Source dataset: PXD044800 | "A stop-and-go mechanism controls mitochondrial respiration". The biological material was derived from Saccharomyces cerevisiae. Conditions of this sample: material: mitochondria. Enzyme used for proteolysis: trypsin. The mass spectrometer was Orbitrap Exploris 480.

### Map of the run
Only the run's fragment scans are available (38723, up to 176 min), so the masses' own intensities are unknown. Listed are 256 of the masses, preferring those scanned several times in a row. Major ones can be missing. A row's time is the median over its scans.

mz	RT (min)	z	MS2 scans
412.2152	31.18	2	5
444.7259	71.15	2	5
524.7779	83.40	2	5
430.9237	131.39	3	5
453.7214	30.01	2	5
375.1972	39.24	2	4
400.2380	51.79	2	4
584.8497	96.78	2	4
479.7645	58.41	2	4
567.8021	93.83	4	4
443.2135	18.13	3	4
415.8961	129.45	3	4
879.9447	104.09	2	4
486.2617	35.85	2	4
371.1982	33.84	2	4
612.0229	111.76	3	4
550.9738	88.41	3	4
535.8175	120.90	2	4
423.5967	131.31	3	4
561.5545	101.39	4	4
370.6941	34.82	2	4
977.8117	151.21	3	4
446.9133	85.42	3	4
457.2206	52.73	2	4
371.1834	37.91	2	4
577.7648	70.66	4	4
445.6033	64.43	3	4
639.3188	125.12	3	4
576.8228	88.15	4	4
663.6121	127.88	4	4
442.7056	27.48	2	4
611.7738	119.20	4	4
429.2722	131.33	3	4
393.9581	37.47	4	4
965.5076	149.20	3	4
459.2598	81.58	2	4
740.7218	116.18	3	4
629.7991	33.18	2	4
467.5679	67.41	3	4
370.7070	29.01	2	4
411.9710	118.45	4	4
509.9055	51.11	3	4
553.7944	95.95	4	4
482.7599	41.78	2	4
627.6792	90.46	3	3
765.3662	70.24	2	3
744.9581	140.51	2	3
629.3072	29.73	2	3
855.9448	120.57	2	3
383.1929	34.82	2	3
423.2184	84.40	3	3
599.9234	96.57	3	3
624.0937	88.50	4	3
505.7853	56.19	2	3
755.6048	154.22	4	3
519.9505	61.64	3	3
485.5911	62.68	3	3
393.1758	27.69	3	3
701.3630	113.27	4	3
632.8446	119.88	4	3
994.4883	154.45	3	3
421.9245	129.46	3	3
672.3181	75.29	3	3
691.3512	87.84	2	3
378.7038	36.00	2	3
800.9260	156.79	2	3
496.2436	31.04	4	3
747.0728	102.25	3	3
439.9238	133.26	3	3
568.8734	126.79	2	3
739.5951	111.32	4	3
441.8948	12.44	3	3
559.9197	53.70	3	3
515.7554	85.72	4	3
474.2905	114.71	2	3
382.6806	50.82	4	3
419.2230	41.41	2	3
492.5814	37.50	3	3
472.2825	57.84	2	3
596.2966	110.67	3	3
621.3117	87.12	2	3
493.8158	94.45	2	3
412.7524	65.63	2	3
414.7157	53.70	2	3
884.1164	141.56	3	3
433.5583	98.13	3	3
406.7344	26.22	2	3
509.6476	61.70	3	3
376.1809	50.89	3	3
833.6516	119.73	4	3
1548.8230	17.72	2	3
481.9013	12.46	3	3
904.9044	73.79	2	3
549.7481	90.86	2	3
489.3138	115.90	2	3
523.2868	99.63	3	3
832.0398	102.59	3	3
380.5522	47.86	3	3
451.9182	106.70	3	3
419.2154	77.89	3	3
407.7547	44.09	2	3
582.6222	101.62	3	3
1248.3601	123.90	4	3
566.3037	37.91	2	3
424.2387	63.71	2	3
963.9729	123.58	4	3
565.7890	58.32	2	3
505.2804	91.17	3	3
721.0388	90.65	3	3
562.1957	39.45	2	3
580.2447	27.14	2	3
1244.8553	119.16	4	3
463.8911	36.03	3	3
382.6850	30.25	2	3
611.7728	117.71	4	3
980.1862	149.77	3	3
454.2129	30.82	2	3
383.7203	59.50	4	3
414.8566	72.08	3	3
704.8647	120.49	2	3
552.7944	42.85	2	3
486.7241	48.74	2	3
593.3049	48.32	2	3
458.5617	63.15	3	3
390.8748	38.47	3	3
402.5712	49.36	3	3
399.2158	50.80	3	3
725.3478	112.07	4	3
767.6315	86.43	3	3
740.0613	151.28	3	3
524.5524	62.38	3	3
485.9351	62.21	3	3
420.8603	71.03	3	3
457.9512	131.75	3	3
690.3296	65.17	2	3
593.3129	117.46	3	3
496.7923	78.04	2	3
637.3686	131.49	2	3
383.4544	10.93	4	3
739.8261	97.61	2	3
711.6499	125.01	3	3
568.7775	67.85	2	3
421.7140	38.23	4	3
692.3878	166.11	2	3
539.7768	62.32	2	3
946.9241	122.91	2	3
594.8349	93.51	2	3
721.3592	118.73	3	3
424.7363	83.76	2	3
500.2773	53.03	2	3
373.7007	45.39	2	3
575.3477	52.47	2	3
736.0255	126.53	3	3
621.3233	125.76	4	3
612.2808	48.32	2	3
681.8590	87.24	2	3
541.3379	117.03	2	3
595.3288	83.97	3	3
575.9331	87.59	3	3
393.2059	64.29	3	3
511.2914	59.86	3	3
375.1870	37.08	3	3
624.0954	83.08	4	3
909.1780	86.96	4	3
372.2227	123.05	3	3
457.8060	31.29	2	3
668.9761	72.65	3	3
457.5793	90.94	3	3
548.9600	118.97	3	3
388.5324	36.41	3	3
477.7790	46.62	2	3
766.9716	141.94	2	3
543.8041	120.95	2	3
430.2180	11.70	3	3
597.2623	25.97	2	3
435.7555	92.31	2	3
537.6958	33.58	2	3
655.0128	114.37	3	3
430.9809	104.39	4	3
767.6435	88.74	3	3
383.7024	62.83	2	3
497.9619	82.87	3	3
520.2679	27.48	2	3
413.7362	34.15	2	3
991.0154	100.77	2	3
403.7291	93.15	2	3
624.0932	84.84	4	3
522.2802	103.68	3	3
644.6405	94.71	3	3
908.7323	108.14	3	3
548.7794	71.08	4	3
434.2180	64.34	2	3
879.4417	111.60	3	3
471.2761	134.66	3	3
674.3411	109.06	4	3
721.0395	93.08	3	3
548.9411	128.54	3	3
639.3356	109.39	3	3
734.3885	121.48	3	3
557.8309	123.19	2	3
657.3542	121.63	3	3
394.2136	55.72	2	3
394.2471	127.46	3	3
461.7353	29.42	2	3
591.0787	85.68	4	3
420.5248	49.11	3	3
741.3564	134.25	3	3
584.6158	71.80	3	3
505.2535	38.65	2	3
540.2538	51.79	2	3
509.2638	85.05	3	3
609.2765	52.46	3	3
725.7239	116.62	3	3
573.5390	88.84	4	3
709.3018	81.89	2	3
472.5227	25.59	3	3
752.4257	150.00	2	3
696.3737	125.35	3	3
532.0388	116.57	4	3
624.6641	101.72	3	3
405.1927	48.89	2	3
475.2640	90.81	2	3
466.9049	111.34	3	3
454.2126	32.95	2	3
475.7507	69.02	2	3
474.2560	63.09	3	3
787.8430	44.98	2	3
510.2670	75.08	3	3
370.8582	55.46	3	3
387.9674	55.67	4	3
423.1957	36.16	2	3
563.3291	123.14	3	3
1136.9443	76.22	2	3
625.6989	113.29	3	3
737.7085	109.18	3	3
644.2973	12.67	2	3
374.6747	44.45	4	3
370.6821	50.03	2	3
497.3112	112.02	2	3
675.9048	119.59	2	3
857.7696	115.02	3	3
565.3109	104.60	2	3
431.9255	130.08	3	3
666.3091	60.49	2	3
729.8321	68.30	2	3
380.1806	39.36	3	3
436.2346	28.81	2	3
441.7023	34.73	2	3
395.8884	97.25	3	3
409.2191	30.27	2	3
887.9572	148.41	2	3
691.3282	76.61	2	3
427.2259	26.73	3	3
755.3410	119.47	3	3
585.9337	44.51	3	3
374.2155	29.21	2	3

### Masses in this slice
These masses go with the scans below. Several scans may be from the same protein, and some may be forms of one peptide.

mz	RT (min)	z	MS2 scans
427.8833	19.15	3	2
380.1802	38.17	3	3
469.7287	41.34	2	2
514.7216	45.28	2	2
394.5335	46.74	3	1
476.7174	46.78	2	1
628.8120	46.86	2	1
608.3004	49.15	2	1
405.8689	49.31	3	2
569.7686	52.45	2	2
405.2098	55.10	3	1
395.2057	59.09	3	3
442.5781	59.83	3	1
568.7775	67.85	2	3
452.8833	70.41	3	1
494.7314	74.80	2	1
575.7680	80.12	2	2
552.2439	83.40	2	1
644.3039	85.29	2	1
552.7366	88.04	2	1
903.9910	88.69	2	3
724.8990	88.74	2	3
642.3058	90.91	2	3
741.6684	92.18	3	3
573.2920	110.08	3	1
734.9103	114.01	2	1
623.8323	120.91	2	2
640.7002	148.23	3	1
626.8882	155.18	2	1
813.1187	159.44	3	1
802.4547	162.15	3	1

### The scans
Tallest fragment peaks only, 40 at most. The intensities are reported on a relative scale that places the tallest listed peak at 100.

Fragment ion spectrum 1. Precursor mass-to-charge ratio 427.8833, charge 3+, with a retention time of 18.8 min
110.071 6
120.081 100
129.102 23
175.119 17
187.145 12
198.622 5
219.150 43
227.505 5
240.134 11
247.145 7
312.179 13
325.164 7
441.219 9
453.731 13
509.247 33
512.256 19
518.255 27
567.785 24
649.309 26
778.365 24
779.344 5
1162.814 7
Candidate sequences:
#1 FVEKEHAEHR (prob. 99%)
Source protein: Cytochrome c oxidase subunit 13, mitochondrial (COX13, P32799)
Annotation:
110.071 6 H immonium
120.081 100 F immonium
129.102 23 ?
175.119 17 y1
187.145 12 ?
198.622 5 ?
219.150 43 a2
227.505 5 ?
240.134 11 ?
247.145 7 b2
312.179 13 y2
325.164 7 y5++
441.219 9 y3
453.731 13 y7++
509.247 33 y8-H2O++
512.256 19 y4
518.255 27 y8++
567.785 24 y9++
649.309 26 y5
778.365 24 y6
779.344 5 ?
1162.814 7 ?

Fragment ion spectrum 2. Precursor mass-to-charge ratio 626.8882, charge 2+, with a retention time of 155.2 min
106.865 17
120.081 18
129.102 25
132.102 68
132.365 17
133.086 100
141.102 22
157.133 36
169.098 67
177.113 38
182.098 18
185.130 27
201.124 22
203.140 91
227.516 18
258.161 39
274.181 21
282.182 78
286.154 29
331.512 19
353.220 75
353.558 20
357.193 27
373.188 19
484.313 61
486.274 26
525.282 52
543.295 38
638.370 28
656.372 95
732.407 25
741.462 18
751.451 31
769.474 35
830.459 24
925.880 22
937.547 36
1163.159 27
Candidate sequences:
#1 ISVWVALPAIAL (prob. 99%)
Source protein: Cytochrome c oxidase subunit 13, mitochondrial (COX13, P32799)
Annotation:
106.865 17 ?
120.081 18 ?
129.102 25 ?
132.102 68 y1
132.365 17 ?
133.086 100 ?
141.102 22 ?
157.133 36 ?
169.098 67 ?
177.113 38 ?
182.098 18 ?
185.130 27 y2-H2O
201.124 22 b2
203.140 91 y2
227.516 18 ?
258.161 39 ?
274.181 21 ?
282.182 78 b3-H2O
286.154 29 ?
331.512 19 ?
353.220 75 int(ALPA)
353.558 20 ?
357.193 27 int(WVA)
373.188 19 int(SVW)
484.313 61 y5
486.274 26 b4
525.282 52 ?
543.295 38 ?
638.370 28 b6-H2O
656.372 95 b6
732.407 25 ?
741.462 18 ?
751.451 31 b7-H2O
769.474 35 b7
830.459 24 ?
925.880 22 ?
937.547 36 b9
1163.159 27 ?

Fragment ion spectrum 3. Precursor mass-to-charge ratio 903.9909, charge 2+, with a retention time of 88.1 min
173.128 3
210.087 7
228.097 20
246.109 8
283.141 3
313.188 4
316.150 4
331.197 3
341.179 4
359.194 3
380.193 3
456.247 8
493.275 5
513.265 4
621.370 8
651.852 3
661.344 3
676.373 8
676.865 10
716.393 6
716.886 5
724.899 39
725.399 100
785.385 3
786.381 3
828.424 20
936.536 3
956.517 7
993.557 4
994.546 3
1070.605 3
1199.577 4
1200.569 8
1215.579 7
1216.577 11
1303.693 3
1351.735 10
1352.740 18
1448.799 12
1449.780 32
Candidate sequences:
#1 ASSLPPNALKPAFGPPDK (prob. 90%)
Source protein: Cytochrome c oxidase subunit 13, mitochondrial (COX13, P32799)
Annotation:
173.128 3 ?
210.087 7 ?
228.097 20 b3-H2O
246.109 8 b3
283.141 3 int(PNA)
313.188 4 ?
316.150 4 ?
331.197 3 a4
341.179 4 b4-H2O
359.194 3 b4
380.193 3 int(PPNA)
456.247 8 b5
493.275 5 int(PPNAL)
513.265 4 y5
621.370 8 int(PPNALK)
651.852 3 ?
661.344 3 ?
676.373 8 b14++
676.865 10 ?
716.393 6 b15-NH3++
716.886 5 ?
724.899 39 b15++
725.399 100 ?
785.385 3 ?
786.381 3 ?
828.424 20 y8
936.536 3 ?
956.517 7 y9
993.557 4 ?
994.546 3 ?
1070.605 3 ?
1199.577 4 ?
1200.569 8 ?
1215.579 7 ?
1216.577 11 ?
1303.693 3 ?
1351.735 10 b14
1352.740 18 ?
1448.799 12 b15
1449.780 32 ?

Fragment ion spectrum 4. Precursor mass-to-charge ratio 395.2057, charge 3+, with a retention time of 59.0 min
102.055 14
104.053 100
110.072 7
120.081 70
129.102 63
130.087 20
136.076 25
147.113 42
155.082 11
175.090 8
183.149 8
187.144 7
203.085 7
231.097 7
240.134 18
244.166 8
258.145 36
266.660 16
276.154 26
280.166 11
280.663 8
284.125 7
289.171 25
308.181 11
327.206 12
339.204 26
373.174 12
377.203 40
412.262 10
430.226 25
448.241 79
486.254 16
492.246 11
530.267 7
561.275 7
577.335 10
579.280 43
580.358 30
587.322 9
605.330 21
Candidate sequences:
#1 FKESLMATEK (prob. 99%)
Source protein: Cytochrome c oxidase subunit 13, mitochondrial (COX13, P32799)
Annotation:
102.055 14 E immonium
104.053 100 M immonium
110.072 7 ?
120.081 70 F immonium
129.102 63 y1-H2O
130.087 20 y1-NH3
136.076 25 ?
147.113 42 y1
155.082 11 ?
175.090 8 int(MA-CO)
183.149 8 ?
187.144 7 ?
203.085 7 int(MA)
231.097 7 int(TE)
240.134 18 ?
244.166 8 ?
258.145 36 y2-H2O
266.660 16 ?
276.154 26 y2
280.166 11 ?
280.663 8 ?
284.125 7 ?
289.171 25 ?
308.181 11 ?
327.206 12 ?
339.204 26 ?
373.174 12 ?
377.203 40 y3
412.262 10 ?
430.226 25 y4-H2O
448.241 79 y4
486.254 16 ?
492.246 11 b4
530.267 7 ?
561.275 7 y5-H2O
577.335 10 a5
579.280 43 y5
580.358 30 ?
587.322 9 b5-H2O
605.330 21 b5

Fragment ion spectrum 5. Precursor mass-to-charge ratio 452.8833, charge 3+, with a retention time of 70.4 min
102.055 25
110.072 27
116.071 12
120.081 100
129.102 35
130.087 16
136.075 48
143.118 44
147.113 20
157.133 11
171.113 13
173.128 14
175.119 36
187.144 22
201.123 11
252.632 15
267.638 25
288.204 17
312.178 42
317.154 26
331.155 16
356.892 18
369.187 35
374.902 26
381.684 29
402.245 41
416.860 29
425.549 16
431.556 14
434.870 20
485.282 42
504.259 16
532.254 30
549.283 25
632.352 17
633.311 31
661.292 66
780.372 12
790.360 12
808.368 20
Candidate sequences:
#1 PRDYEFM(+15.99)NIR (prob. 99%)
Source protein: Cytochrome c oxidase subunit 13, mitochondrial (COX13, P32799)
Annotation:
102.055 25 E immonium
110.072 27 ?
116.071 12 ?
120.081 100 F immonium
129.102 35 ?
130.087 16 ?
136.075 48 Y immonium
143.118 44 ?
147.113 20 ?
157.133 11 ?
171.113 13 ?
173.128 14 ?
175.119 36 y1
187.144 22 ?
201.123 11 ?
252.632 15 ?
267.638 25 ?
288.204 17 y2
312.178 42 ?
317.154 26 ?
331.155 16 b5++
356.892 18 ?
369.187 35 b3
374.902 26 ?
381.684 29 ?
402.245 41 y3
416.860 29 ?
425.549 16 ?
431.556 14 ?
434.870 20 ?
485.282 42 y4-CH4SO
504.259 16 a4
532.254 30 b4
549.283 25 y4
632.352 17 y5-CH4SO
633.311 31 ?
661.292 66 b5
780.372 12 a6
790.360 12 b6-H2O
808.368 20 b6

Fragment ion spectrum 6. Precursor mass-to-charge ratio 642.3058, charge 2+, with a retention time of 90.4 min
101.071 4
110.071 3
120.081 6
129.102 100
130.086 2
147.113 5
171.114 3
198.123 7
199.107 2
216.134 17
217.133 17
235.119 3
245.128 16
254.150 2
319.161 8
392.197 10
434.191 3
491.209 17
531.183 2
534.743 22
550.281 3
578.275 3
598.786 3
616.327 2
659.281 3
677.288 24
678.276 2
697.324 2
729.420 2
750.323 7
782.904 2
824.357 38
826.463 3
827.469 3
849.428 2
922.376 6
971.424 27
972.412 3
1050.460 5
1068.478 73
Candidate sequences:
#1 SKPFFWGDGDK (prob. 99%)
Source protein: Cytochrome c oxidase subunit 13, mitochondrial (COX13, P32799)
Annotation:
101.071 4 ?
110.071 3 ?
120.081 6 F immonium
129.102 100 y1-H2O
130.086 2 y1-NH3
147.113 5 y1
171.114 3 ?
198.123 7 b2-H2O
199.107 2 b2-NH3
216.134 17 b2
217.133 17 int(PF-CO)
235.119 3 ?
245.128 16 int(PF)
254.150 2 ?
319.161 8 y3
392.197 10 int(PFF)
434.191 3 y4
491.209 17 y5
531.183 2 ?
534.743 22 y9++
550.281 3 ?
578.275 3 int(PFFW)
598.786 3 y10++
616.327 2 ?
659.281 3 y6-H2O
677.288 24 y6
678.276 2 ?
697.324 2 ?
729.420 2 ?
750.323 7 int(PFFWGD)
782.904 2 ?
824.357 38 y7
826.463 3 ?
827.469 3 ?
849.428 2 ?
922.376 6 ?
971.424 27 y8
972.412 3 ?
1050.460 5 y9-H2O
1068.478 73 y9

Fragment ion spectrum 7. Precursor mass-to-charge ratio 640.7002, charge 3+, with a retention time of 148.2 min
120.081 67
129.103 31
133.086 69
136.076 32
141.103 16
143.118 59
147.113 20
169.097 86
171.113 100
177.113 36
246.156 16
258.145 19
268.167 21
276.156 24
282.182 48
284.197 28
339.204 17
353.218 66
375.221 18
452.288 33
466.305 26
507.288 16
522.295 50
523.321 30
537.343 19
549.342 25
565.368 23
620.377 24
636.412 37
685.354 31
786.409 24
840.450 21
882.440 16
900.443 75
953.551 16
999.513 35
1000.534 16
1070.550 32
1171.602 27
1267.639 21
Candidate sequences:
#1 VALPAIALTAVNTYFVEK (prob. 99%)
Source protein: Cytochrome c oxidase subunit 13, mitochondrial (COX13, P32799)
Annotation:
120.081 67 F immonium
129.103 31 y1-H2O
133.086 69 ?
136.076 32 Y immonium
141.103 16 int(PA-CO)
143.118 59 a2
147.113 20 y1
169.097 86 int(PA)
171.113 100 b2
177.113 36 ?
246.156 16 ?
258.145 19 y2-H2O
268.167 21 ?
276.156 24 y2
282.182 48 int(ALP)
284.197 28 b3
339.204 17 ?
353.218 66 int(ALPA)
375.221 18 y3
452.288 33 b5
466.305 26 int(PAIAL)
507.288 16 ?
522.295 50 y4
523.321 30 ?
537.343 19 ?
549.342 25 ?
565.368 23 b6
620.377 24 ?
636.412 37 b7
685.354 31 y5
786.409 24 y6
840.450 21 ?
882.440 16 y7-H2O
900.443 75 y7
953.551 16 ?
999.513 35 y8
1000.534 16 ?
1070.550 32 y9
1171.602 27 y10
1267.639 21 y11-NH3

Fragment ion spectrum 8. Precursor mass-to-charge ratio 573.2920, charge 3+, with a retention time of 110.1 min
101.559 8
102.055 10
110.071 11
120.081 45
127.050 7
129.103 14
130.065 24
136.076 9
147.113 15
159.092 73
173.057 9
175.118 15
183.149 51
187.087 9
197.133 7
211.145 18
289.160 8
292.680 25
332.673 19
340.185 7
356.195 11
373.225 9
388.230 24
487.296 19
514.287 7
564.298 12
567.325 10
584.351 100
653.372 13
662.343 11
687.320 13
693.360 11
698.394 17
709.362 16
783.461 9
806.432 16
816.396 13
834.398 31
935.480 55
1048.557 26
Candidate sequences:
#1 GDGDKTLFWNPVVNR (prob. 99%)
Source protein: Cytochrome c oxidase subunit 13, mitochondrial (COX13, P32799)
Annotation:
101.559 8 ?
102.055 10 ?
110.071 11 ?
120.081 45 F immonium
127.050 7 ?
129.103 14 ?
130.065 24 ?
136.076 9 ?
147.113 15 ?
159.092 73 W immonium
173.057 9 b2
175.118 15 y1
183.149 51 ?
187.087 9 ?
197.133 7 ?
211.145 18 ?
289.160 8 y2
292.680 25 y5++
332.673 19 ?
340.185 7 ?
356.195 11 ?
373.225 9 ?
388.230 24 y3
487.296 19 y4
514.287 7 ?
564.298 12 y9-NH3++
567.325 10 y5-NH3
584.351 100 y5
653.372 13 ?
662.343 11 ?
687.320 13 b7
693.360 11 ?
698.394 17 y6
709.362 16 ?
783.461 9 ?
806.432 16 ?
816.396 13 b8-H2O
834.398 31 b8
935.480 55 ?
1048.557 26 ?

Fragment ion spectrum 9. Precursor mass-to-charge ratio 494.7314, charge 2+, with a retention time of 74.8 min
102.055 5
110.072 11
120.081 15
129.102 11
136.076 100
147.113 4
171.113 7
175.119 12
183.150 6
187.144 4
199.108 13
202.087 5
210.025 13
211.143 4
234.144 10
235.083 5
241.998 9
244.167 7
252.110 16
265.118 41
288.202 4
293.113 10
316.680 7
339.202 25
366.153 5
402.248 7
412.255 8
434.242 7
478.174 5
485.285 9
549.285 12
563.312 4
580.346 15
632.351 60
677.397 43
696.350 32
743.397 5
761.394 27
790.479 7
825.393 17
Relative to scan 5, this peptide measures about 368.18 Da lighter. Recurring here: scan 5's y1, y2, y3 and y4. Moved by the same mass: that scan's b5 to 293.11 (b2 here).
Candidate sequences:
#1 YEFM(+15.99)NIR (prob. 99%)
Source protein: Cytochrome c oxidase subunit 13, mitochondrial (COX13, P32799)
Annotation:
102.055 5 E immonium
110.072 11 ?
120.081 15 F immonium
129.102 11 ?
136.076 100 Y immonium
147.113 4 ?
171.113 7 ?
175.119 12 y1
183.150 6 ?
187.144 4 ?
199.108 13 ?
202.087 5 ?
210.025 13 ?
211.143 4 ?
234.144 10 ?
235.083 5 ?
241.998 9 ?
244.167 7 ?
252.110 16 ?
265.118 41 a2
288.202 4 y2
293.113 10 b2
316.680 7 ?
339.202 25 ?
366.153 5 ?
402.248 7 y3
412.255 8 ?
434.242 7 ?
478.174 5 ?
485.285 9 y4-CH4SO
549.285 12 y4
563.312 4 ?
580.346 15 ?
632.351 60 y5-CH4SO
677.397 43 ?
696.350 32 y5
743.397 5 ?
761.394 27 y6-CH4SO
790.479 7 ?
825.393 17 y6

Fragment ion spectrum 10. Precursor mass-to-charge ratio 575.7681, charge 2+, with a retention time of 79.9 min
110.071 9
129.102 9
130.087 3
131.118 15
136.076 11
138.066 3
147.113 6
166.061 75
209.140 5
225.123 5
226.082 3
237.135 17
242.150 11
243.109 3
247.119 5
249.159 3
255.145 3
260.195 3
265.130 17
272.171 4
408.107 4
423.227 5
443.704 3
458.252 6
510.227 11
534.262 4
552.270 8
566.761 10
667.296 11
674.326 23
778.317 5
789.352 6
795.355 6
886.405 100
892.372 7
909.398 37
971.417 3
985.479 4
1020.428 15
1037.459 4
Candidate sequences:
#1 (+27.99)-HVPDSEWPR (prob. 85%)
#2 none of these (prob. 15%)
Source protein: Cytochrome c oxidase subunit 13, mitochondrial (COX13, P32799)
Annotation:
110.071 9 H immonium
129.102 9 ?
130.087 3 ?
131.118 15 ?
136.076 11 ?
138.066 3 a1
147.113 6 ?
166.061 75 b1
209.140 5 ?
225.123 5 ?
226.082 3 ?
237.135 17 a2
242.150 11 ?
243.109 3 ?
247.119 5 b2-H2O
249.159 3 ?
255.145 3 y2-NH3
260.195 3 ?
265.130 17 b2
272.171 4 y2
408.107 4 ?
423.227 5 ?
443.704 3 y7++
458.252 6 y3
510.227 11 ?
534.262 4 ?
552.270 8 ?
566.761 10 prec-H2O++
667.296 11 ?
674.326 23 y5
778.317 5 ?
789.352 6 y6
795.355 6 ?
886.405 100 y7
892.372 7 ?
909.398 37 ?
971.417 3 ?
985.479 4 y8
1020.428 15 ?
1037.459 4 ?

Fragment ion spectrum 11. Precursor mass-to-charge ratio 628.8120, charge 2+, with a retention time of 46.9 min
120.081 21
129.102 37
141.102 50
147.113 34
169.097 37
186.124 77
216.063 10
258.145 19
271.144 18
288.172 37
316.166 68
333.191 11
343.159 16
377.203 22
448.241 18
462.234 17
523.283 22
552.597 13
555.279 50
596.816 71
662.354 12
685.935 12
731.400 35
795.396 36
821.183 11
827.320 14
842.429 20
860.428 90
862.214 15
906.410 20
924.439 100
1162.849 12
Relative to scan 4, the neutral mass is about 73.01 Da heavier. Shared peaks include that scan's y1, y3 and y4.
Candidate sequences:
#1 FK(+57.02)ESLM(+15.99)ATEK (prob. 75%)
#2 none of these (prob. 25%)
Source protein: Cytochrome c oxidase subunit 13, mitochondrial (COX13, P32799), if the peptide is right
Annotation:
120.081 21 F immonium
129.102 37 y1-H2O
141.102 50 ?
147.113 34 y1
169.097 37 ?
186.124 77 ?
216.063 10 ?
258.145 19 y2-H2O
271.144 18 ?
288.172 37 ?
316.166 68 b2-NH3
333.191 11 b2
343.159 16 ?
377.203 22 y3
448.241 18 y4
462.234 17 b3
523.283 22 y9-CH4SO++
552.597 13 ?
555.279 50 y9++
596.816 71 prec-CH4SO++
662.354 12 b5
685.935 12 ?
731.400 35 y7-CH4SO
795.396 36 y7
821.183 11 ?
827.320 14 ?
842.429 20 ?
860.428 90 ?
862.214 15 ?
906.410 20 y8-H2O
924.439 100 y8
1162.849 12 ?

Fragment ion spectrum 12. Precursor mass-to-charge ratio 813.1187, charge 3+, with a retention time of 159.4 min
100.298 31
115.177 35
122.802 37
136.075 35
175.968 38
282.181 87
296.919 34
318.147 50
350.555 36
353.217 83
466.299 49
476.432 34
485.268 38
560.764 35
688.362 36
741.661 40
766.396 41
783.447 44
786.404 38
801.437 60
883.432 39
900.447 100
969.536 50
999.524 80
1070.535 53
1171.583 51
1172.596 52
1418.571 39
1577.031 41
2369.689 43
Candidate sequences:
#1 ISVW(+31.99)VALPAIALTAVNTYFVEK (prob. 40%)
#2 none of these (prob. 60%)
Source protein: Cytochrome c oxidase subunit 13, mitochondrial (COX13, P32799), if the peptide is right
Annotation:
100.298 31 ?
115.177 35 ?
122.802 37 ?
136.075 35 Y immonium
175.968 38 ?
282.181 87 b3-H2O
296.919 34 ?
318.147 50 ?
350.555 36 ?
353.217 83 int(ALPA)
466.299 49 int(PAIAL)
476.432 34 ?
485.268 38 ?
560.764 35 ?
688.362 36 b6
741.661 40 ?
766.396 41 ?
783.447 44 b7-H2O
786.404 38 y6
801.437 60 b7
883.432 39 y7-NH3
900.447 100 y7
969.536 50 b9
999.524 80 y8
1070.535 53 y9
1171.583 51 y10
1172.596 52 y10 M+1
1418.571 39 ?
1577.031 41 ?
2369.689 43 ?

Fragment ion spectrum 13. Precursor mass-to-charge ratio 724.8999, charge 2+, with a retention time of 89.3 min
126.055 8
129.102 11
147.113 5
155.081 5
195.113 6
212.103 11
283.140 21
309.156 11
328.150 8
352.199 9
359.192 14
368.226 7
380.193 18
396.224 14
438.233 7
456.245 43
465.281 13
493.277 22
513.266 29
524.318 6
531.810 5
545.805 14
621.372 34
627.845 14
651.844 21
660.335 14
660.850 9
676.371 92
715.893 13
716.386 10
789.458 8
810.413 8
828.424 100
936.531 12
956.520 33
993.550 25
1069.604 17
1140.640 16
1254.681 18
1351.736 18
Relative to scan 3, this peptide measures about 358.18 Da lighter. Recurring here: scan 3's y5, y8 and y9. Shifted by that mass, divided by the ion's charge: that scan's b14 to 993.55 (b10 here), b15++ to 545.81 (b11++ here).
Candidate sequences:
#1 PPNALKPAFGPPDK (prob. 99%)
Source protein: Cytochrome c oxidase subunit 13, mitochondrial (COX13, P32799)
Annotation:
126.055 8 ?
129.102 11 y1-H2O
147.113 5 y1
155.081 5 int(GP)
195.113 6 b2
212.103 11 int(PN)
283.140 21 int(PNA)
309.156 11 b3
328.150 8 ?
352.199 9 a4
359.192 14 y3
368.226 7 ?
380.193 18 b4
396.224 14 int(PNAL)
438.233 7 y4-H2O
456.245 43 y4
465.281 13 a5
493.277 22 b5
513.266 29 y5
524.318 6 int(PNALK)
531.810 5 ?
545.805 14 b11++
621.372 34 b6
627.845 14 y12++
651.844 21 b13++
660.335 14 y6
660.850 9 ?
676.371 92 y13++
715.893 13 prec-H2O++
716.386 10 prec-NH3++
789.458 8 b8
810.413 8 y8-H2O
828.424 100 y8
936.531 12 b9
956.520 33 y9
993.550 25 b10
1069.604 17 y10
1140.640 16 y11
1254.681 18 y12
1351.736 18 y13

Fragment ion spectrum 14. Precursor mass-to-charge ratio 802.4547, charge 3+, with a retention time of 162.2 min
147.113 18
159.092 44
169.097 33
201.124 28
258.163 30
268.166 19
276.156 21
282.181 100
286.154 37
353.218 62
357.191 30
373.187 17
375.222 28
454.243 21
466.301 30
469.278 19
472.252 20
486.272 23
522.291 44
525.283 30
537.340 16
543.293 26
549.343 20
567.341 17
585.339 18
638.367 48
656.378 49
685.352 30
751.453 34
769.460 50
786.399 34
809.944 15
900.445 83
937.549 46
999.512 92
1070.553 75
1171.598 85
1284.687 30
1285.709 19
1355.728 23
Against scan 7, the neutral mass is about 485.26 Da heavier. The peaks in common include scan 7's y3, y4, y5, y6, y7, y8, y9 and y10. Shifted by that mass: that scan's b2 to 656.38 (b6 here), b3 to 769.46 (b7 here), b5 to 937.55 (b9 here).
Candidate sequences:
#1 ISVWVALPAIALTAVNTYFVEK (prob. 99%)
Source protein: Cytochrome c oxidase subunit 13, mitochondrial (COX13, P32799)
Annotation:
147.113 18 y1
159.092 44 W immonium
169.097 33 int(PA)
201.124 28 b2
258.163 30 ?
268.166 19 ?
276.156 21 y2
282.181 100 b3-H2O
286.154 37 int(VW)
353.218 62 int(ALPA)
357.191 30 int(WVA)
373.187 17 int(SVW)
375.222 28 y3
454.243 21 ?
466.301 30 int(PAIAL)
469.278 19 ?
472.252 20 int(SVWV)
486.272 23 b4
522.291 44 y4
525.283 30 ?
537.340 16 ?
543.293 26 ?
549.343 20 ?
567.341 17 ?
585.339 18 b5
638.367 48 b6-H2O
656.378 49 b6
685.352 30 y5
751.453 34 b7-H2O
769.460 50 b7
786.399 34 y6
809.944 15 y15-H2O++
900.445 83 y7
937.549 46 b9
999.512 92 y8
1070.553 75 y9
1171.598 85 y10
1284.687 30 y11
1285.709 19 ?
1355.728 23 y12

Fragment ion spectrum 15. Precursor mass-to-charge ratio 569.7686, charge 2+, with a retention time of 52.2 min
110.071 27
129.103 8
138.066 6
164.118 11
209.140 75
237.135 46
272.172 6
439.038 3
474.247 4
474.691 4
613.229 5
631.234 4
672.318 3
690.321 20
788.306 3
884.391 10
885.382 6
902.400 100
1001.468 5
Candidate sequences:
#1 HVPDSEW(+15.99)PR (prob. 75%)
#2 none of these (prob. 25%)
Source protein: Cytochrome c oxidase subunit 13, mitochondrial (COX13, P32799), if the peptide is right
Annotation:
110.071 27 H immonium
129.103 8 ?
138.066 6 ?
164.118 11 ?
209.140 75 a2
237.135 46 b2
272.172 6 y2
439.038 3 ?
474.247 4 y3
474.691 4 ?
613.229 5 ?
631.234 4 int(PDSEW(+15.99))
672.318 3 ?
690.321 20 y5
788.306 3 ?
884.391 10 y7-H2O
885.382 6 y7-NH3
902.400 100 y7
1001.468 5 y8

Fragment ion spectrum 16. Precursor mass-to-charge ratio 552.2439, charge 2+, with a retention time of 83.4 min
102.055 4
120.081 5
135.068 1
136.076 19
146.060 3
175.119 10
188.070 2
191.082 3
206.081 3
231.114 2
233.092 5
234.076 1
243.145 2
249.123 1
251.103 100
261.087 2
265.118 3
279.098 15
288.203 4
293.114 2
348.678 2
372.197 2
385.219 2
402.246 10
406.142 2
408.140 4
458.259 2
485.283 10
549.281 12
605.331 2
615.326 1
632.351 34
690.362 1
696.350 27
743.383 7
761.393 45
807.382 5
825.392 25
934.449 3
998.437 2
Compared with scan 9, this peptide measures about 115.03 Da heavier. The peaks in common include scan 9's y1, y2, y3, y4, y5 and y6. Moved by the same mass: scan 9's b2 to 408.14 (b3 here).
Candidate sequences:
#1 DYEFM(+15.99)NIR (prob. 99%)
Source protein: Cytochrome c oxidase subunit 13, mitochondrial (COX13, P32799)
Annotation:
102.055 4 E immonium
120.081 5 F immonium
135.068 1 ?
136.076 19 Y immonium
146.060 3 ?
175.119 10 y1
188.070 2 ?
191.082 3 ?
206.081 3 ?
231.114 2 ?
233.092 5 ?
234.076 1 ?
243.145 2 ?
249.123 1 ?
251.103 100 a2
261.087 2 b2-H2O
265.118 3 int(YE-CO)
279.098 15 b2
288.203 4 y2
293.114 2 int(YE)
348.678 2 y5++
372.197 2 ?
385.219 2 y3-NH3
402.246 10 y3
406.142 2 ?
408.140 4 b3
458.259 2 ?
485.283 10 y4-CH4SO
549.281 12 y4
605.331 2 ?
615.326 1 ?
632.351 34 y5-CH4SO
690.362 1 ?
696.350 27 y5
743.383 7 ?
761.393 45 y6-CH4SO
807.382 5 y6-H2O
825.392 25 y6
934.449 3 ?
998.437 2 ?

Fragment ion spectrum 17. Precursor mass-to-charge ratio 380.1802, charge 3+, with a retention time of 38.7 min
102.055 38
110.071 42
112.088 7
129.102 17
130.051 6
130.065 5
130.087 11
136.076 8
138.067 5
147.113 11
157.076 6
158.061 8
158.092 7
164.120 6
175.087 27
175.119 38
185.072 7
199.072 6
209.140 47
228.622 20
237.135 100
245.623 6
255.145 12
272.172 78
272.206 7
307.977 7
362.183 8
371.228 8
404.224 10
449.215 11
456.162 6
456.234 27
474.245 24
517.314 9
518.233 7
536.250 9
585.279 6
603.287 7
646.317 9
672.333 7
Candidate sequences:
#1 HVPDSEW(+15.99)PR (prob. 90%)
Source protein: Cytochrome c oxidase subunit 13, mitochondrial (COX13, P32799)
Annotation:
102.055 38 E immonium
110.071 42 H immonium
112.088 7 R-NH3 immonium
129.102 17 ?
130.051 6 ?
130.065 5 ?
130.087 11 ?
136.076 8 ?
138.067 5 ?
147.113 11 ?
157.076 6 ?
158.061 8 ?
158.092 7 y1-NH3
164.120 6 ?
175.087 27 ?
175.119 38 y1
185.072 7 ?
199.072 6 ?
209.140 47 a2
228.622 20 ?
237.135 100 b2
245.623 6 ?
255.145 12 y2-NH3
272.172 78 y2
272.206 7 ?
307.977 7 ?
362.183 8 ?
371.228 8 ?
404.224 10 ?
449.215 11 b4
456.162 6 ?
456.234 27 y3-H2O
474.245 24 y3
517.314 9 ?
518.233 7 b5-H2O
536.250 9 b5
585.279 6 y4-H2O
603.287 7 y4
646.317 9 ?
672.333 7 ?

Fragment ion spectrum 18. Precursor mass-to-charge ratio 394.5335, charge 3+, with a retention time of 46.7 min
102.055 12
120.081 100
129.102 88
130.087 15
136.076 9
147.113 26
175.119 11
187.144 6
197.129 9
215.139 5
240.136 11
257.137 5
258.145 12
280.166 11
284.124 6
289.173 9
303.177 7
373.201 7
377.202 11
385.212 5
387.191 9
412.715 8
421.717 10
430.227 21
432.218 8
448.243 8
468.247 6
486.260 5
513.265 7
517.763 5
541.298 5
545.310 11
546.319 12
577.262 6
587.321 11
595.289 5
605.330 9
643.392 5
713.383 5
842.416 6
Relative to scan 4, this peptide measures about 2.02 Da lighter. Recurring here: scan 4's b5 and y1. Shifted by that mass: that scan's y5 to 577.26.
Candidate sequences:
#1 FKESLM(+15.99)ATE(-18.01)K (prob. 65%)
#2 FKESLM(+15.99)AT(-18.01)EK (prob. 10%)
#3 FKES(-18.01)LM(+15.99)ATEK (prob. 5%)
#4 FKE(-18.01)SLM(+15.99)ATEK (prob. 5%)
Source protein: Cytochrome c oxidase subunit 13, mitochondrial (COX13, P32799)
Annotation, assuming the first:
102.055 12 E immonium
120.081 100 F immonium
129.102 88 y1-H2O
130.087 15 y1-NH3
136.076 9 ?
147.113 26 y1
175.119 11 ?
187.144 6 ?
197.129 9 ?
215.139 5 ?
240.136 11 y2-H2O
257.137 5 ?
258.145 12 y2
280.166 11 ?
284.124 6 int(ATE(-18.01))
289.173 9 ?
303.177 7 ?
373.201 7 prec-CH4SO+++
377.202 11 ?
385.212 5 ?
387.191 9 ?
412.715 8 ?
421.717 10 ?
430.227 21 y4
432.218 8 ?
448.243 8 ?
468.247 6 ?
486.260 5 ?
513.265 7 y5-CH4SO
517.763 5 y9++
541.298 5 ?
545.310 11 ?
546.319 12 ?
577.262 6 y5
587.321 11 b5-H2O
595.289 5 ?
605.330 9 b5
643.392 5 ?
713.383 5 y7-CH4SO
842.416 6 ?

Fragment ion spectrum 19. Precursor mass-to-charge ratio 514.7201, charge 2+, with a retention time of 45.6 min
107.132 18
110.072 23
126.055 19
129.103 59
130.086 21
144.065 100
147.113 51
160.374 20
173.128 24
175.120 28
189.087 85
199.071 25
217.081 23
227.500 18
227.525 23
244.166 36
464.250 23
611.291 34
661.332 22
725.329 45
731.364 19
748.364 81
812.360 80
Candidate sequences:
#1 DTSNM(+15.99)W(+31.99)VK (prob. 90%)
Source protein: Cytochrome c oxidase subunit 13, mitochondrial (COX13, P32799)
Annotation:
107.132 18 ?
110.072 23 ?
126.055 19 ?
129.103 59 y1-H2O
130.086 21 y1-NH3
144.065 100 ?
147.113 51 y1
160.374 20 ?
173.128 24 ?
175.120 28 ?
189.087 85 a2
199.071 25 b2-H2O
217.081 23 b2
227.500 18 ?
227.525 23 ?
244.166 36 ?
464.250 23 y3
611.291 34 y4
661.332 22 y5-CH4SO
725.329 45 y5
731.364 19 ?
748.364 81 y6-CH4SO
812.360 80 y6

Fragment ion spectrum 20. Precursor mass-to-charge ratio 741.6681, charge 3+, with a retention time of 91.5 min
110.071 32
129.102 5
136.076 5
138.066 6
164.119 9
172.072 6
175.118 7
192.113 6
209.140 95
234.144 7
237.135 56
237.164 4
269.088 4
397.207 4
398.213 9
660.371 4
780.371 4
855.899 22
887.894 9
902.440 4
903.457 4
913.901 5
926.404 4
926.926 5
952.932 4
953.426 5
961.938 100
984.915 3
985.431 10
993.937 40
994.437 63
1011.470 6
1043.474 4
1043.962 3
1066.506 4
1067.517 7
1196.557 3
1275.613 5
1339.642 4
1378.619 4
Candidate sequences:
#1 HVPDSEWPRDYEFM(+31.99)NIR (prob. 30%)
#2 HVPDSEW(+31.99)PRDYEFMNIR (prob. 5%)
#3 none of these (prob. 65%)
Source protein: Cytochrome c oxidase subunit 13, mitochondrial (COX13, P32799), if the peptide is right
Annotation, assuming the first:
110.071 32 H immonium
129.102 5 ?
136.076 5 Y immonium
138.066 6 ?
164.119 9 ?
172.072 6 ?
175.118 7 y1
192.113 6 ?
209.140 95 a2
234.144 7 ?
237.135 56 b2
237.164 4 ?
269.088 4 ?
397.207 4 ?
398.213 9 ?
660.371 4 ?
780.371 4 ?
855.899 22 ?
887.894 9 y13++
902.440 4 ?
903.457 4 ?
913.901 5 ?
926.404 4 ?
926.926 5 ?
952.932 4 ?
953.426 5 ?
961.938 100 ?
984.915 3 ?
985.431 10 y15-NH3++
993.937 40 y15++
994.437 63 y15++ M+1
1011.470 6 ?
1043.474 4 y16++
1043.962 3 ?
1066.506 4 ?
1067.517 7 ?
1196.557 3 ?
1275.613 5 ?
1339.642 4 ?
1378.619 4 ?

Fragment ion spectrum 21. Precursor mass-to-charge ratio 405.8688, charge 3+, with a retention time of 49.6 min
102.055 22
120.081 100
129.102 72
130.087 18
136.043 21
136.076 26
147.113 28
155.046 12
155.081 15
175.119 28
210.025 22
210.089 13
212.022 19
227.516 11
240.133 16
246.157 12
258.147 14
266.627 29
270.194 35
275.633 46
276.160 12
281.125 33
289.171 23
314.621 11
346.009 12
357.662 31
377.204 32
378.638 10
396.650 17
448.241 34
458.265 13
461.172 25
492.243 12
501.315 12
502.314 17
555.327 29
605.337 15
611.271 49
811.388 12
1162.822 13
Against scan 4, the neutral mass is about 31.99 Da heavier. Recurring here: scan 4's b4, b5, y1, y2, y3 and y4. Moved by the same mass: scan 4's y5 to 611.27.
Candidate sequences:
#1 FKESLM(+31.99)ATEK (prob. 90%)
Source protein: Cytochrome c oxidase subunit 13, mitochondrial (COX13, P32799)
Annotation:
102.055 22 E immonium
120.081 100 F immonium
129.102 72 y1-H2O
130.087 18 y1-NH3
136.043 21 ?
136.076 26 ?
147.113 28 y1
155.046 12 ?
155.081 15 ?
175.119 28 ?
210.025 22 ?
210.089 13 ?
212.022 19 ?
227.516 11 ?
240.133 16 ?
246.157 12 ?
258.147 14 y2-H2O
266.627 29 ?
270.194 35 ?
275.633 46 ?
276.160 12 y2
281.125 33 ?
289.171 23 ?
314.621 11 ?
346.009 12 ?
357.662 31 ?
377.204 32 y3
378.638 10 ?
396.650 17 ?
448.241 34 y4
458.265 13 int(KESL)
461.172 25 ?
492.243 12 b4
501.315 12 ?
502.314 17 ?
555.327 29 ?
605.337 15 b5
611.271 49 y5
811.388 12 y7
1162.822 13 ?

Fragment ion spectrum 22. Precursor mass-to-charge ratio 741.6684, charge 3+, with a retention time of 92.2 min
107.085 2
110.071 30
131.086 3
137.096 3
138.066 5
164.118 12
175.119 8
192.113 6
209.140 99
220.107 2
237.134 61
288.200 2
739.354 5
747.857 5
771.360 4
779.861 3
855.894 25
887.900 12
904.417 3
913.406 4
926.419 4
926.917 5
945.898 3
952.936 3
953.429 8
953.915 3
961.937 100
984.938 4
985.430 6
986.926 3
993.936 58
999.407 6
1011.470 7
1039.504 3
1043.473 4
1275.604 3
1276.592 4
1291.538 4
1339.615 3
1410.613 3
Candidate sequences:
#1 HVPDSEWPRDYEFM(+31.99)NIR (prob. 30%)
#2 HVPDSEW(+31.99)PRDYEFMNIR (prob. 10%)
#3 none of these (prob. 60%)
Source protein: Cytochrome c oxidase subunit 13, mitochondrial (COX13, P32799), if the peptide is right
Annotation, assuming the first:
107.085 2 ?
110.071 30 H immonium
131.086 3 ?
137.096 3 ?
138.066 5 ?
164.118 12 ?
175.119 8 y1
192.113 6 ?
209.140 99 a2
220.107 2 ?
237.134 61 b2
288.200 2 y2
739.354 5 ?
747.857 5 ?
771.360 4 ?
779.861 3 y11++
855.894 25 ?
887.900 12 y13++
904.417 3 ?
913.406 4 ?
926.419 4 ?
926.917 5 ?
945.898 3 ?
952.936 3 ?
953.429 8 ?
953.915 3 ?
961.937 100 ?
984.938 4 y15-H2O++
985.430 6 y15-NH3++
986.926 3 ?
993.936 58 y15++
999.407 6 ?
1011.470 7 ?
1039.504 3 ?
1043.473 4 y16++
1275.604 3 ?
1276.592 4 ?
1291.538 4 ?
1339.615 3 ?
1410.613 3 ?

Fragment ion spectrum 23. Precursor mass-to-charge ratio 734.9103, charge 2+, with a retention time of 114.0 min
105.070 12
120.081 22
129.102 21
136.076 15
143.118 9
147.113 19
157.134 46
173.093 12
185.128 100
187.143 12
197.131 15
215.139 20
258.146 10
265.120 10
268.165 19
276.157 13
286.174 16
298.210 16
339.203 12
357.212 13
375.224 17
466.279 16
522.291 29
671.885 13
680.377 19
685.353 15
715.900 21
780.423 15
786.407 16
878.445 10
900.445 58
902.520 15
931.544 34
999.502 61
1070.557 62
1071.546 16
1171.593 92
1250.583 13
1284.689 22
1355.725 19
Relative to scan 7, the neutral mass is about 451.27 Da lighter. The peaks in common include that scan's y3, y4, y5, y6, y7, y8, y9 and y10.
Candidate sequences:
#1 IALTAVNTYFVEK (prob. 90%)
Source protein: Cytochrome c oxidase subunit 13, mitochondrial (COX13, P32799)
Annotation:
105.070 12 ?
120.081 22 F immonium
129.102 21 y1-H2O
136.076 15 Y immonium
143.118 9 ?
147.113 19 y1
157.134 46 a2
173.093 12 int(TA)
185.128 100 b2
187.143 12 int(LT-CO)
197.131 15 ?
215.139 20 int(LT)
258.146 10 y2-H2O
265.120 10 int(TY)
268.165 19 int(ALT-H2O)
276.157 13 y2
286.174 16 int(ALT)
298.210 16 b3
339.203 12 ?
357.212 13 y3-H2O
375.224 17 y3
466.279 16 ?
522.291 29 y4
671.885 13 ?
680.377 19 ?
685.353 15 y5
715.900 21 ?
780.423 15 ?
786.407 16 y6
878.445 10 ?
900.445 58 y7
902.520 15 ?
931.544 34 ?
999.502 61 y8
1070.557 62 y9
1071.546 16 ?
1171.593 92 y10
1250.583 13 ?
1284.689 22 y11
1355.725 19 y12

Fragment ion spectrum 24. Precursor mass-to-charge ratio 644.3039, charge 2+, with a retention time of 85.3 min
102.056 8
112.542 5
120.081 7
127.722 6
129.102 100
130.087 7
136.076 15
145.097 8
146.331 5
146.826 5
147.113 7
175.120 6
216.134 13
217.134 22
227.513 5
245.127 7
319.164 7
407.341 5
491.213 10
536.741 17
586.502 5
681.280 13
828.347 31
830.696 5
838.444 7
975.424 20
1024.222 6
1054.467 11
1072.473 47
Against scan 6, this peptide measures about 4.00 Da heavier. Recurring here: that scan's b2, y1, y3 and y5. Moved by the same mass, divided by the ion's charge: that scan's y6 to 681.28, y7 to 828.35, y8 to 975.42, y9 to 1072.47, y9++ to 536.74.
Candidate sequences:
#1 SKPFFW(+3.99)GDGDK (prob. 90%)
Source protein: Cytochrome c oxidase subunit 13, mitochondrial (COX13, P32799)
Annotation:
102.056 8 ?
112.542 5 ?
120.081 7 F immonium
127.722 6 ?
129.102 100 y1-H2O
130.087 7 y1-NH3
136.076 15 ?
145.097 8 ?
146.331 5 ?
146.826 5 ?
147.113 7 y1
175.120 6 ?
216.134 13 b2
217.134 22 int(PF-CO)
227.513 5 ?
245.127 7 int(PF)
319.164 7 y3
407.341 5 ?
491.213 10 y5
536.741 17 y9++
586.502 5 ?
681.280 13 y6
828.347 31 y7
830.696 5 ?
838.444 7 ?
975.424 20 y8
1024.222 6 ?
1054.467 11 y9-H2O
1072.473 47 y9

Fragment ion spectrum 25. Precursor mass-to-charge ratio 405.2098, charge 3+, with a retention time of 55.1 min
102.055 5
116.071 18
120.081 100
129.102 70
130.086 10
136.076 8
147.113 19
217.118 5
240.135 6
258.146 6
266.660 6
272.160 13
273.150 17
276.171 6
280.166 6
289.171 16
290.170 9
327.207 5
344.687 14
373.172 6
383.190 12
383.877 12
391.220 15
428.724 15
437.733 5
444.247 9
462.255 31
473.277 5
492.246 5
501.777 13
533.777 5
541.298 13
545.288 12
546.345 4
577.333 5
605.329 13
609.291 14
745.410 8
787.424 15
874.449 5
Against scan 4, the neutral mass is about 30.01 Da heavier. The peaks in common include scan 4's b4, b5 and y1. Moved by the same mass: scan 4's y5 to 609.29.
Candidate sequences:
#1 FKESLM(+15.99)ATE(+14.02)K (prob. 90%)
Source protein: Cytochrome c oxidase subunit 13, mitochondrial (COX13, P32799)
Annotation:
102.055 5 E immonium
116.071 18 ?
120.081 100 F immonium
129.102 70 y1-H2O
130.086 10 y1-NH3
136.076 8 ?
147.113 19 y1
217.118 5 ?
240.135 6 int(KE-H2O)
258.146 6 int(KE)
266.660 6 ?
272.160 13 y2-H2O
273.150 17 ?
276.171 6 b2
280.166 6 ?
289.171 16 ?
290.170 9 y2
327.207 5 ?
344.687 14 ?
373.172 6 ?
383.190 12 ?
383.877 12 prec-CH4SO+++
391.220 15 y3
428.724 15 ?
437.733 5 ?
444.247 9 y4-H2O
462.255 31 y4
473.277 5 ?
492.246 5 b4
501.777 13 y9-CH4SO++
533.777 5 y9++
541.298 13 ?
545.288 12 ?
546.345 4 ?
577.333 5 a5
605.329 13 b5
609.291 14 y5
745.410 8 y7-CH4SO
787.424 15 ?
874.449 5 y8-CH4SO

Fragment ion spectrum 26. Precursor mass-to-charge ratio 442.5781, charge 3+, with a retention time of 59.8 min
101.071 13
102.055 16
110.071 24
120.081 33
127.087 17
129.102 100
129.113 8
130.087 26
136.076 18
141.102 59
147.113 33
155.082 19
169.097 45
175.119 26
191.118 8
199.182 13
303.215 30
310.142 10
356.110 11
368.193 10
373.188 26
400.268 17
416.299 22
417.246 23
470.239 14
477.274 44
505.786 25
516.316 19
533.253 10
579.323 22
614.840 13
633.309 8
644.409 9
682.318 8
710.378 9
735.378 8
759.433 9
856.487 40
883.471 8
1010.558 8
Candidate sequences:
#1 PAFGPPDKVAAQK (prob. 99%)
Source protein: Cytochrome c oxidase subunit 13, mitochondrial (COX13, P32799)
Annotation:
101.071 13 Q immonium
102.055 16 ?
110.071 24 ?
120.081 33 F immonium
127.087 17 int(GP-CO)
129.102 100 y1-H2O
129.113 8 ?
130.087 26 y1-NH3
136.076 18 ?
141.102 59 a2
147.113 33 y1
155.082 19 int(GP)
169.097 45 b2
175.119 26 ?
191.118 8 ?
199.182 13 ?
303.215 30 ?
310.142 10 int(PPD)
356.110 11 ?
368.193 10 ?
373.188 26 b4
400.268 17 ?
416.299 22 ?
417.246 23 y4
470.239 14 b5
477.274 44 y9++
505.786 25 y10++
516.316 19 y5
533.253 10 ?
579.323 22 y11++
614.840 13 y12++
633.309 8 ?
644.409 9 y6
682.318 8 b7
710.378 9 ?
735.378 8 ?
759.433 9 y7
856.487 40 y8
883.471 8 ?
1010.558 8 y10

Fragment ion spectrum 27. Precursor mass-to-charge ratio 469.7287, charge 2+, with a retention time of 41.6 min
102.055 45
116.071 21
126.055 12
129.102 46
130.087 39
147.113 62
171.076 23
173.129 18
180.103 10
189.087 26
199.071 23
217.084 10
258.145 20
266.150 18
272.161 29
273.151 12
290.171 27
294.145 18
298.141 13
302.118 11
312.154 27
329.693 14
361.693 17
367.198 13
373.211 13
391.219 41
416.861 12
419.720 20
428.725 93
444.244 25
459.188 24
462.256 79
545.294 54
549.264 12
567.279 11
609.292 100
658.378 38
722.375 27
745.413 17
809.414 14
Compared with scan 25, the neutral mass is about 275.16 Da lighter. The peaks in common include scan 25's y1, y2, y3, y4 and y5. Shifted by that mass: that scan's b4 to 217.08 (b2 here).
Candidate sequences:
#1 ESLM(+15.99)ATE(+14.02)K (prob. 90%)
Source protein: Cytochrome c oxidase subunit 13, mitochondrial (COX13, P32799)
Annotation:
102.055 45 a1
116.071 21 ?
126.055 12 ?
129.102 46 y1-H2O
130.087 39 y1-NH3
147.113 62 y1
171.076 23 ?
173.129 18 ?
180.103 10 ?
189.087 26 a2
199.071 23 b2-H2O
217.084 10 b2
258.145 20 ?
266.150 18 ?
272.161 29 y2-H2O
273.151 12 ?
290.171 27 y2
294.145 18 ?
298.141 13 ?
302.118 11 ?
312.154 27 b3-H2O
329.693 14 y6-CH4SO++
361.693 17 y6++
367.198 13 ?
373.211 13 y3-H2O
391.219 41 y3
416.861 12 ?
419.720 20 ?
428.725 93 ?
444.244 25 y4-H2O
459.188 24 b4-H2O
462.256 79 y4
545.294 54 y5-CH4SO
549.264 12 ?
567.279 11 ?
609.292 100 y5
658.378 38 y6-CH4SO
722.375 27 y6
745.413 17 y7-CH4SO
809.414 14 y7

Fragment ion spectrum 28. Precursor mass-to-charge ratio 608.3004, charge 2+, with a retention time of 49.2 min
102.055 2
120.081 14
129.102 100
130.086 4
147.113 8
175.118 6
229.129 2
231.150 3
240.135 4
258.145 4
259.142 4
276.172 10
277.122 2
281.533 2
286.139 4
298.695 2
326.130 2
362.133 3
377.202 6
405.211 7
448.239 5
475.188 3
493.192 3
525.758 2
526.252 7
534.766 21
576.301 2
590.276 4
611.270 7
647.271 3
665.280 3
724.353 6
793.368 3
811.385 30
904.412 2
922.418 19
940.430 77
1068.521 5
The same neutral mass as scan 21, at another charge and at about the same time. Shared peaks include that scan's y1, y3, y4, y5 and y7.
Candidate sequences:
#1 FKESLM(+31.99)ATEK (prob. 90%)
Source protein: Cytochrome c oxidase subunit 13, mitochondrial (COX13, P32799)
Annotation:
102.055 2 E immonium
120.081 14 F immonium
129.102 100 y1-H2O
130.086 4 y1-NH3
147.113 8 y1
175.118 6 ?
229.129 2 ?
231.150 3 ?
240.135 4 ?
258.145 4 y2-H2O
259.142 4 b2-NH3
276.172 10 b2
277.122 2 int(LM(+31.99))
281.533 2 ?
286.139 4 ?
298.695 2 ?
326.130 2 ?
362.133 3 ?
377.202 6 y3
405.211 7 b3
448.239 5 y4
475.188 3 ?
493.192 3 int(ESLM(+31.99))
525.758 2 y9-H2O++
526.252 7 ?
534.766 21 y9++
576.301 2 ?
590.276 4 ?
611.270 7 y5
647.271 3 ?
665.280 3 ?
724.353 6 y6
793.368 3 y7-H2O
811.385 30 y7
904.412 2 ?
922.418 19 b8-H2O
940.430 77 b8
1068.521 5 y9

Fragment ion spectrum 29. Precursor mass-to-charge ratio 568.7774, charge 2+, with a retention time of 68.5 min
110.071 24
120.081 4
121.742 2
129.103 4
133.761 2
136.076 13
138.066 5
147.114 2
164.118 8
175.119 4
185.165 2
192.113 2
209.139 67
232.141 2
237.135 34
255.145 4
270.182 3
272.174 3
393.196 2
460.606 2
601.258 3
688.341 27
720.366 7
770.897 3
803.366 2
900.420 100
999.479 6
Against scan 17, the neutral mass is about 1.98 Da lighter. The peaks in common include that scan's b2, y1 and y2.
Candidate sequences:
#1 HVPDSE(+14.02)WPR (prob. 85%)
#2 none of these (prob. 15%)
Source protein: Cytochrome c oxidase subunit 13, mitochondrial (COX13, P32799)
Annotation:
110.071 24 H immonium
120.081 4 ?
121.742 2 ?
129.103 4 ?
133.761 2 ?
136.076 13 ?
138.066 5 ?
147.114 2 ?
164.118 8 ?
175.119 4 y1
185.165 2 ?
192.113 2 ?
209.139 67 a2
232.141 2 ?
237.135 34 b2
255.145 4 y2-NH3
270.182 3 ?
272.174 3 y2
393.196 2 ?
460.606 2 ?
601.258 3 ?
688.341 27 y5
720.366 7 ?
770.897 3 ?
803.366 2 y6
900.420 100 y7
999.479 6 ?

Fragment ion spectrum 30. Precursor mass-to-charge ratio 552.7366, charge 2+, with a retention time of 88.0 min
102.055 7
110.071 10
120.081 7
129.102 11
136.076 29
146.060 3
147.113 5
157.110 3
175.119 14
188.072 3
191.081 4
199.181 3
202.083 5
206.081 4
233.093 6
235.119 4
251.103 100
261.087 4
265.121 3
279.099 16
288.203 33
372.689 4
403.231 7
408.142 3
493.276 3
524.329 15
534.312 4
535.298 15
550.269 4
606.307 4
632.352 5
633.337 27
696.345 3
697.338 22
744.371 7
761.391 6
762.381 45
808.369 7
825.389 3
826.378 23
Compared with scan 16, the neutral mass is about 0.99 Da heavier. Recurring here: scan 16's b2, b3, y1 and y2. Moved by the same mass: scan 16's y3 to 403.23, y4 to 550.27, y5 to 697.34, y6 to 826.38.
Candidate sequences:
#1 DYEFM(+15.99)N(+0.98)IR (prob. 99%)
Source protein: Cytochrome c oxidase subunit 13, mitochondrial (COX13, P32799)
Annotation:
102.055 7 E immonium
110.071 10 ?
120.081 7 F immonium
129.102 11 ?
136.076 29 Y immonium
146.060 3 ?
147.113 5 ?
157.110 3 y1-H2O
175.119 14 y1
188.072 3 ?
191.081 4 ?
199.181 3 ?
202.083 5 ?
206.081 4 ?
233.093 6 ?
235.119 4 ?
251.103 100 a2
261.087 4 b2-H2O
265.121 3 ?
279.099 16 b2
288.203 33 y2
372.689 4 ?
403.231 7 y3
408.142 3 b3
493.276 3 ?
524.329 15 ?
534.312 4 ?
535.298 15 ?
550.269 4 y4
606.307 4 ?
632.352 5 ?
633.337 27 y5-CH4SO
696.345 3 ?
697.338 22 y5
744.371 7 ?
761.391 6 ?
762.381 45 y6-CH4SO
808.369 7 y6-H2O
825.389 3 ?
826.378 23 y6

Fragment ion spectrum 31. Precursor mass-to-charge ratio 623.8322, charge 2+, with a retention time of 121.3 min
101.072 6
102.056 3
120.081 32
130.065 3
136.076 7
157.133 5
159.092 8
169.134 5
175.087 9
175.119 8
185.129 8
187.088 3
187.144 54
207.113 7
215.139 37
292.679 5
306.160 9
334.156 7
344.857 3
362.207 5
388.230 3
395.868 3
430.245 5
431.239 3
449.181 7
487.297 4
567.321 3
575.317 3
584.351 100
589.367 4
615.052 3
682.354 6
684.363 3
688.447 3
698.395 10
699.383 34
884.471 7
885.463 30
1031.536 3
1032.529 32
Compared with scan 8, this peptide measures about 471.20 Da lighter. Recurring here: scan 8's y1, y3, y4, y5 and y5++.
Candidate sequences:
#1 TLFWN(+0.98)PVVNR (prob. 99%)
Source protein: Cytochrome c oxidase subunit 13, mitochondrial (COX13, P32799)
Annotation:
101.072 6 ?
102.056 3 ?
120.081 32 F immonium
130.065 3 ?
136.076 7 ?
157.133 5 ?
159.092 8 W immonium
169.134 5 ?
175.087 9 ?
175.119 8 y1
185.129 8 ?
187.088 3 ?
187.144 54 a2
207.113 7 ?
215.139 37 b2
292.679 5 y5++
306.160 9 int(FW-CO)
334.156 7 int(FW)
344.857 3 ?
362.207 5 b3
388.230 3 y3
395.868 3 ?
430.245 5 ?
431.239 3 ?
449.181 7 int(FWN(+0.98))
487.297 4 y4
567.321 3 y5-NH3
575.317 3 ?
584.351 100 y5
589.367 4 ?
615.052 3 ?
682.354 6 y6-NH3
684.363 3 ?
688.447 3 ?
698.395 10 ?
699.383 34 y6
884.471 7 ?
885.463 30 y7
1031.536 3 ?
1032.529 32 y8

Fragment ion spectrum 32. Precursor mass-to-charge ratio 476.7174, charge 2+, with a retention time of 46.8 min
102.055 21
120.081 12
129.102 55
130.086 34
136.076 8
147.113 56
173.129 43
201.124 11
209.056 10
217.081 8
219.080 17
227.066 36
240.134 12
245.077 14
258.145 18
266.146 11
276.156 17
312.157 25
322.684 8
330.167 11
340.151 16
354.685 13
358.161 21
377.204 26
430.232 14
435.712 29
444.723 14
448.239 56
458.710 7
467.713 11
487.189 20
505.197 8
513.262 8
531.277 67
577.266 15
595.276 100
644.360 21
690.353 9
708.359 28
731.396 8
Compared with scan 4, the neutral mass is about 231.18 Da lighter. The peaks in common include that scan's y1, y2, y3 and y4.
Candidate sequences:
#1 (+27.99)-ESLM(+15.99)ATEK (prob. 85%)
#2 none of these (prob. 15%)
Source protein: Cytochrome c oxidase subunit 13, mitochondrial (COX13, P32799)
Annotation:
102.055 21 E immonium
120.081 12 ?
129.102 55 y1-H2O
130.086 34 y1-NH3
136.076 8 ?
147.113 56 y1
173.129 43 int(SL-CO)
201.124 11 int(SL)
209.056 10 ?
217.081 8 a2
219.080 17 int(M(+15.99)A)
227.066 36 b2-H2O
240.134 12 ?
245.077 14 b2
258.145 18 y2-H2O
266.146 11 ?
276.156 17 y2
312.157 25 ?
322.684 8 y6-CH4SO++
330.167 11 a3
340.151 16 b3-H2O
354.685 13 y6++
358.161 21 b3
377.204 26 y3
430.232 14 y4-H2O
435.712 29 ?
444.723 14 ?
448.239 56 y4
458.710 7 ?
467.713 11 prec-H2O++
487.189 20 b4-H2O
505.197 8 b4
513.262 8 ?
531.277 67 y5-CH4SO
577.266 15 y5-H2O
595.276 100 y5
644.360 21 y6-CH4SO
690.353 9 y6-H2O
708.359 28 y6
731.396 8 y7-CH4SO

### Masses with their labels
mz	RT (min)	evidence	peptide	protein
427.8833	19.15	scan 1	FVEKEHAEHR	COX13
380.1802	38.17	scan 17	HVPDSEW(+15.99)PR	COX13
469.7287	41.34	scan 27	ESLM(+15.99)ATE(+14.02)K	COX13
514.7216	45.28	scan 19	DTSNM(+15.99)W(+31.99)VK	COX13
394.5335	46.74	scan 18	FKESLM(+15.99)ATE(-18.01)K (site uncertain)	COX13
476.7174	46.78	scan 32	(+27.99)-ESLM(+15.99)ATEK	COX13
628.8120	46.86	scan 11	FK(+57.02)ESLM(+15.99)ATEK (uncertain)	COX13, if the peptide is right
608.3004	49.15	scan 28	FKESLM(+31.99)ATEK	COX13
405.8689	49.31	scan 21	FKESLM(+31.99)ATEK	COX13
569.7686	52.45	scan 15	HVPDSEW(+15.99)PR (uncertain)	COX13, if the peptide is right
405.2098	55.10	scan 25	FKESLM(+15.99)ATE(+14.02)K	COX13
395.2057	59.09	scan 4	FKESLMATEK	COX13
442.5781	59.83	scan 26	PAFGPPDKVAAQK	COX13
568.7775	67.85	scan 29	HVPDSE(+14.02)WPR	COX13
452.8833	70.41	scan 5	PRDYEFM(+15.99)NIR	COX13
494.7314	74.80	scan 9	YEFM(+15.99)NIR	COX13
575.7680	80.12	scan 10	(+27.99)-HVPDSEWPR	COX13
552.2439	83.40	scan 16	DYEFM(+15.99)NIR	COX13
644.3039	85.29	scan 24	SKPFFW(+3.99)GDGDK	COX13
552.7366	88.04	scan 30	DYEFM(+15.99)N(+0.98)IR	COX13
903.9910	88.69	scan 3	ASSLPPNALKPAFGPPDK	COX13
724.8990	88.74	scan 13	PPNALKPAFGPPDK	COX13
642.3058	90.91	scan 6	SKPFFWGDGDK	COX13
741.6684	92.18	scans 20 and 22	HVPDSEWPRDYEFM(+31.99)NIR (only a guess)	COX13, if the peptide is right
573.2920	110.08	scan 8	GDGDKTLFWNPVVNR	COX13
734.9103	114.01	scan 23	IALTAVNTYFVEK	COX13
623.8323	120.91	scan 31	TLFWN(+0.98)PVVNR	COX13
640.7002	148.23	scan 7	VALPAIALTAVNTYFVEK	COX13
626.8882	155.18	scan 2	ISVWVALPAIAL	COX13
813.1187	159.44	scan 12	ISVW(+31.99)VALPAIALTAVNTYFVEK (only a guess)	COX13, if the peptide is right
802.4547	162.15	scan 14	ISVWVALPAIALTAVNTYFVEK	COX13

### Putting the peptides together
- Scans 1, 2, 3, 4, 5, 6, 7, 8, 9, 10, 13, 14, 16, 17, 18, 19, 21, 23, 24, 25, 26, 27, 28, 29, 30, 31 and 32: 18 peptides of Cytochrome c oxidase subunit 13, mitochondrial (COX13, P32799). These scans cover residues 10-42, 46-81 and 86-123 of its 129 residues. Scans 11, 12, 15, 20 and 22 may belong here too.